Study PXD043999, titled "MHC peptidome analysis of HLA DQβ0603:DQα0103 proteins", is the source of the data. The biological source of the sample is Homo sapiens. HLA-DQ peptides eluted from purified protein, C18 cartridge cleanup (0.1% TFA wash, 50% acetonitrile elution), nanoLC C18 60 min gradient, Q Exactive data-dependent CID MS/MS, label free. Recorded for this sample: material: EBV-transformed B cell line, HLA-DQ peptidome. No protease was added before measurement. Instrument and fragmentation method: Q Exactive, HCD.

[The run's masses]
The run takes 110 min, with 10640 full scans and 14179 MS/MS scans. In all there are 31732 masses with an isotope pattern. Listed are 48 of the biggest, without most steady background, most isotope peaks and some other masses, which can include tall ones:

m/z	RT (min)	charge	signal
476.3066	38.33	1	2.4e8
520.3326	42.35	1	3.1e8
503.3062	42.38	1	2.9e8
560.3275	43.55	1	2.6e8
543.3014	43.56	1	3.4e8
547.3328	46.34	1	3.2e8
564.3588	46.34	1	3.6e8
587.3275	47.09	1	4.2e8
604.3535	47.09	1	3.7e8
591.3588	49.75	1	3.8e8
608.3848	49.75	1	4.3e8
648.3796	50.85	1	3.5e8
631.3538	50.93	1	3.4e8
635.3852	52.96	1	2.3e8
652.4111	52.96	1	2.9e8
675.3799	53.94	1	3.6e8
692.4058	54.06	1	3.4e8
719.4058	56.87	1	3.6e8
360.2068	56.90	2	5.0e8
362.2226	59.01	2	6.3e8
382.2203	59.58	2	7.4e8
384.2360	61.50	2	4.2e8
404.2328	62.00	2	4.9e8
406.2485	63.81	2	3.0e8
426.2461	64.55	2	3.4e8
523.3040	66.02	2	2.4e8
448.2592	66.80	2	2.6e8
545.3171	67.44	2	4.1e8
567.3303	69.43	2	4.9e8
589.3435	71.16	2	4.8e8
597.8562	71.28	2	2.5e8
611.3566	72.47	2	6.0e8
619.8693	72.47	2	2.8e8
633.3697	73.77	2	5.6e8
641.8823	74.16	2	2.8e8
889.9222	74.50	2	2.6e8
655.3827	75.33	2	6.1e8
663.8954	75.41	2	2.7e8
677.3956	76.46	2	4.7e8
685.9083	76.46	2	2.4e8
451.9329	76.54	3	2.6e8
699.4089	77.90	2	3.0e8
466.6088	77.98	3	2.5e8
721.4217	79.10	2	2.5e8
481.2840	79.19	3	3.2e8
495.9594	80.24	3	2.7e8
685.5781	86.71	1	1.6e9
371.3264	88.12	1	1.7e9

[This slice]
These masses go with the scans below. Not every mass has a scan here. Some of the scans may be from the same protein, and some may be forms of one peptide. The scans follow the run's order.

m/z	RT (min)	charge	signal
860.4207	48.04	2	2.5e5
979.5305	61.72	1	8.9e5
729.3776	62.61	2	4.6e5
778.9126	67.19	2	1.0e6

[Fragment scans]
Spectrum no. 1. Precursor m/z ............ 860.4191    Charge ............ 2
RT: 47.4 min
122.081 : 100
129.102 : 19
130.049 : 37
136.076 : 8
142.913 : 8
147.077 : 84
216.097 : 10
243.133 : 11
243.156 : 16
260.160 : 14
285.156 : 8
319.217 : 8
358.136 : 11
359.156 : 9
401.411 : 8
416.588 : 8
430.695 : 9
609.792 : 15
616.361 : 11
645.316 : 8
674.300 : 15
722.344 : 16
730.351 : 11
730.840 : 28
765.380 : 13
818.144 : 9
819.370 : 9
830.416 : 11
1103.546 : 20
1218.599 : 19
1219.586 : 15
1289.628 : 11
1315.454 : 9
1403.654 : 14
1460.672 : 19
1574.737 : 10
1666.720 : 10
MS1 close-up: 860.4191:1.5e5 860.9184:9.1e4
Match: LPGRENYSSVDANGIQ (0.90)
Explained peaks: y1-NH3 = 130.049; imm. Y = 136.076; y1 = 147.077; y2-NH3 = 243.133; y2 = 260.160; internal NGI = 285.156; internal DANG = 358.136; b11++ = 609.792; b12++ = 645.316; b14++ = 730.840; b7 = 830.416; b10 = 1103.546; b11 = 1218.599; b12 = 1289.628; b13 = 1403.654; b14 = 1460.672

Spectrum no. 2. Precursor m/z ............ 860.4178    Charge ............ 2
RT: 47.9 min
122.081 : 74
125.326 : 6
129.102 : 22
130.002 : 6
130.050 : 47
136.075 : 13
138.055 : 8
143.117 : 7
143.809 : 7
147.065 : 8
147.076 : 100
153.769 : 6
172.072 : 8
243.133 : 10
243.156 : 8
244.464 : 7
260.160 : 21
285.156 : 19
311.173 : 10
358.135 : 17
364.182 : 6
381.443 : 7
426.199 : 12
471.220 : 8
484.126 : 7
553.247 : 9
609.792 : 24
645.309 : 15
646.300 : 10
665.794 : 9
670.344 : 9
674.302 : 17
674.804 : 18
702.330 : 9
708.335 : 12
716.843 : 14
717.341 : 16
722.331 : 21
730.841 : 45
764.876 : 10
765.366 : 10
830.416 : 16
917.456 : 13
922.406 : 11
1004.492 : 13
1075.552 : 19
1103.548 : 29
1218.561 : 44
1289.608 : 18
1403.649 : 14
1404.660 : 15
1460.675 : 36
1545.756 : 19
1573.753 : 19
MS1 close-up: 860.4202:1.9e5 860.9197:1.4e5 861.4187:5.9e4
Same precursor as scan 1. Shared peaks include that scan's b11++, b12, b12++, b13, b14, b14++, y1 and y2.
Match: LPGRENYSSVDANGIQ (0.99)
Explained peaks: y1-NH3 = 130.050; imm. Y = 136.075; y1 = 147.076; internal NG = 172.072; y2-NH3 = 243.133; y2 = 260.160; internal NGI = 285.156; internal DANG = 358.135; b11++ = 609.792; b12++ = 645.309; b13++ = 702.330; b14-NH3++ = 722.331; b14++ = 730.841; b7 = 830.416; a10 = 1075.552; b10 = 1103.548; b12 = 1289.608; b13 = 1403.649; b13 isotope = 1404.660; b14 = 1460.675; a15 = 1545.756; b15 = 1573.753

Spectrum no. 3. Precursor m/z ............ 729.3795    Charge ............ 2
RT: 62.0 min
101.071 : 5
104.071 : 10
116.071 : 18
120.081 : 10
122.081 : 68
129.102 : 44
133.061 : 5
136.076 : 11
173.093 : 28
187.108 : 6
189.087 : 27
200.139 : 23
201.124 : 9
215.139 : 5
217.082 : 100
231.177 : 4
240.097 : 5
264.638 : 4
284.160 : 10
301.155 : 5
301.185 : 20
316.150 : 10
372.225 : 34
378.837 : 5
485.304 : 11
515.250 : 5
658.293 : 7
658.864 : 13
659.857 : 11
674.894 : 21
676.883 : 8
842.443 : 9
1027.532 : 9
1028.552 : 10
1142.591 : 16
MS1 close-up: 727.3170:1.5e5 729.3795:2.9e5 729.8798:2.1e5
Match: SEVGGSVEDLIAKGP (0.99)
Explained peaks: y1 = 116.071; y2 = 173.093; internal SV = 187.108; a2 = 189.087; internal AK = 200.139; b2 = 217.082; y3-NH3 = 284.160; y3 = 301.185; b3 = 316.150; y4 = 372.225; y5 = 485.304; y10 = 1028.552; y12 = 1142.591

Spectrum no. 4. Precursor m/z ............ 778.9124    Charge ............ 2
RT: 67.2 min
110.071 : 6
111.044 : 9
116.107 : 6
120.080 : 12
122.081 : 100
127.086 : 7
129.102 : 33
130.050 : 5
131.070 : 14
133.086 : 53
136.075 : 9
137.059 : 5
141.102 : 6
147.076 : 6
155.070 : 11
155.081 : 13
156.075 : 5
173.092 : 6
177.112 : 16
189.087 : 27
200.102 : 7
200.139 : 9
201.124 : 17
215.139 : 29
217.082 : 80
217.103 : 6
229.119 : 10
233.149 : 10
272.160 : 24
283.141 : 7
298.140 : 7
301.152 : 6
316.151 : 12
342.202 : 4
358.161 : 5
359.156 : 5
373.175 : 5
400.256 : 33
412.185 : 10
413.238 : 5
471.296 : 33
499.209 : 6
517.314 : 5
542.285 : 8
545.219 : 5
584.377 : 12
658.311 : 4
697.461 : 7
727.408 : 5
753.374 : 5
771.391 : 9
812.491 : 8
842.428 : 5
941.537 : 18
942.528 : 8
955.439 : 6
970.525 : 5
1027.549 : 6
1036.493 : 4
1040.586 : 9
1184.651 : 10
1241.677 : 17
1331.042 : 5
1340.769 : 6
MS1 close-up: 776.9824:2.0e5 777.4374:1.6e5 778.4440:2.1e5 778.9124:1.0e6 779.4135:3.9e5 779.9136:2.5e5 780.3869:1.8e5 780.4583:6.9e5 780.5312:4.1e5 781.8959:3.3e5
Against scan 3, this peptide measures about 99.07 Da heavier. Shared peaks include scan 3's b2 and b3. Moved by the same mass: scan 3's y1 to 215.139 (y2 here), y2 to 272.160 (y3 here), y3 to 400.256 (y4 here), y4 to 471.296 (y5 here), y5 to 584.377 (y6 here).
Match: SEVGGSVEDLIAKGPV (0.99)
Explained peaks: internal GP-CO = 127.086; internal GP = 155.081; a2 = 189.087; internal AK = 200.139; internal EV-CO = 201.124; y2 = 215.139; b2 = 217.082; internal EV = 229.119; y3 = 272.160; b3-H2O = 298.140; internal VGGS = 301.152; b3 = 316.151; internal DLI = 342.202; internal EDL = 358.161; b4 = 373.175; y4 = 400.256; b5-H2O = 412.185; internal DLIA = 413.238; y5 = 471.296; b6-H2O = 499.209; y6 = 584.377; y7 = 697.461; y8 = 812.491; y9 = 941.537; b10-H2O = 955.439; y10 = 1040.586; y12 = 1184.651; y13 = 1241.677; y14 = 1340.769

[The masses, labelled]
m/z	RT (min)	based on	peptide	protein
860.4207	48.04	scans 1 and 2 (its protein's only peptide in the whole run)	LPGRENYSSVDANGIQ	COCH (rests on one peptide)
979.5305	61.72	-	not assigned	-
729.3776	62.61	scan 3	SEVGGSVEDLIAKGP	CTSD
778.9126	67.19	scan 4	SEVGGSVEDLIAKGPV	CTSD

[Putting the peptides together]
- Scans 3 and 4: 2 peptides of Cathepsin D (CTSD, P07339). These scans cover residues 37-52 of its 412 residues.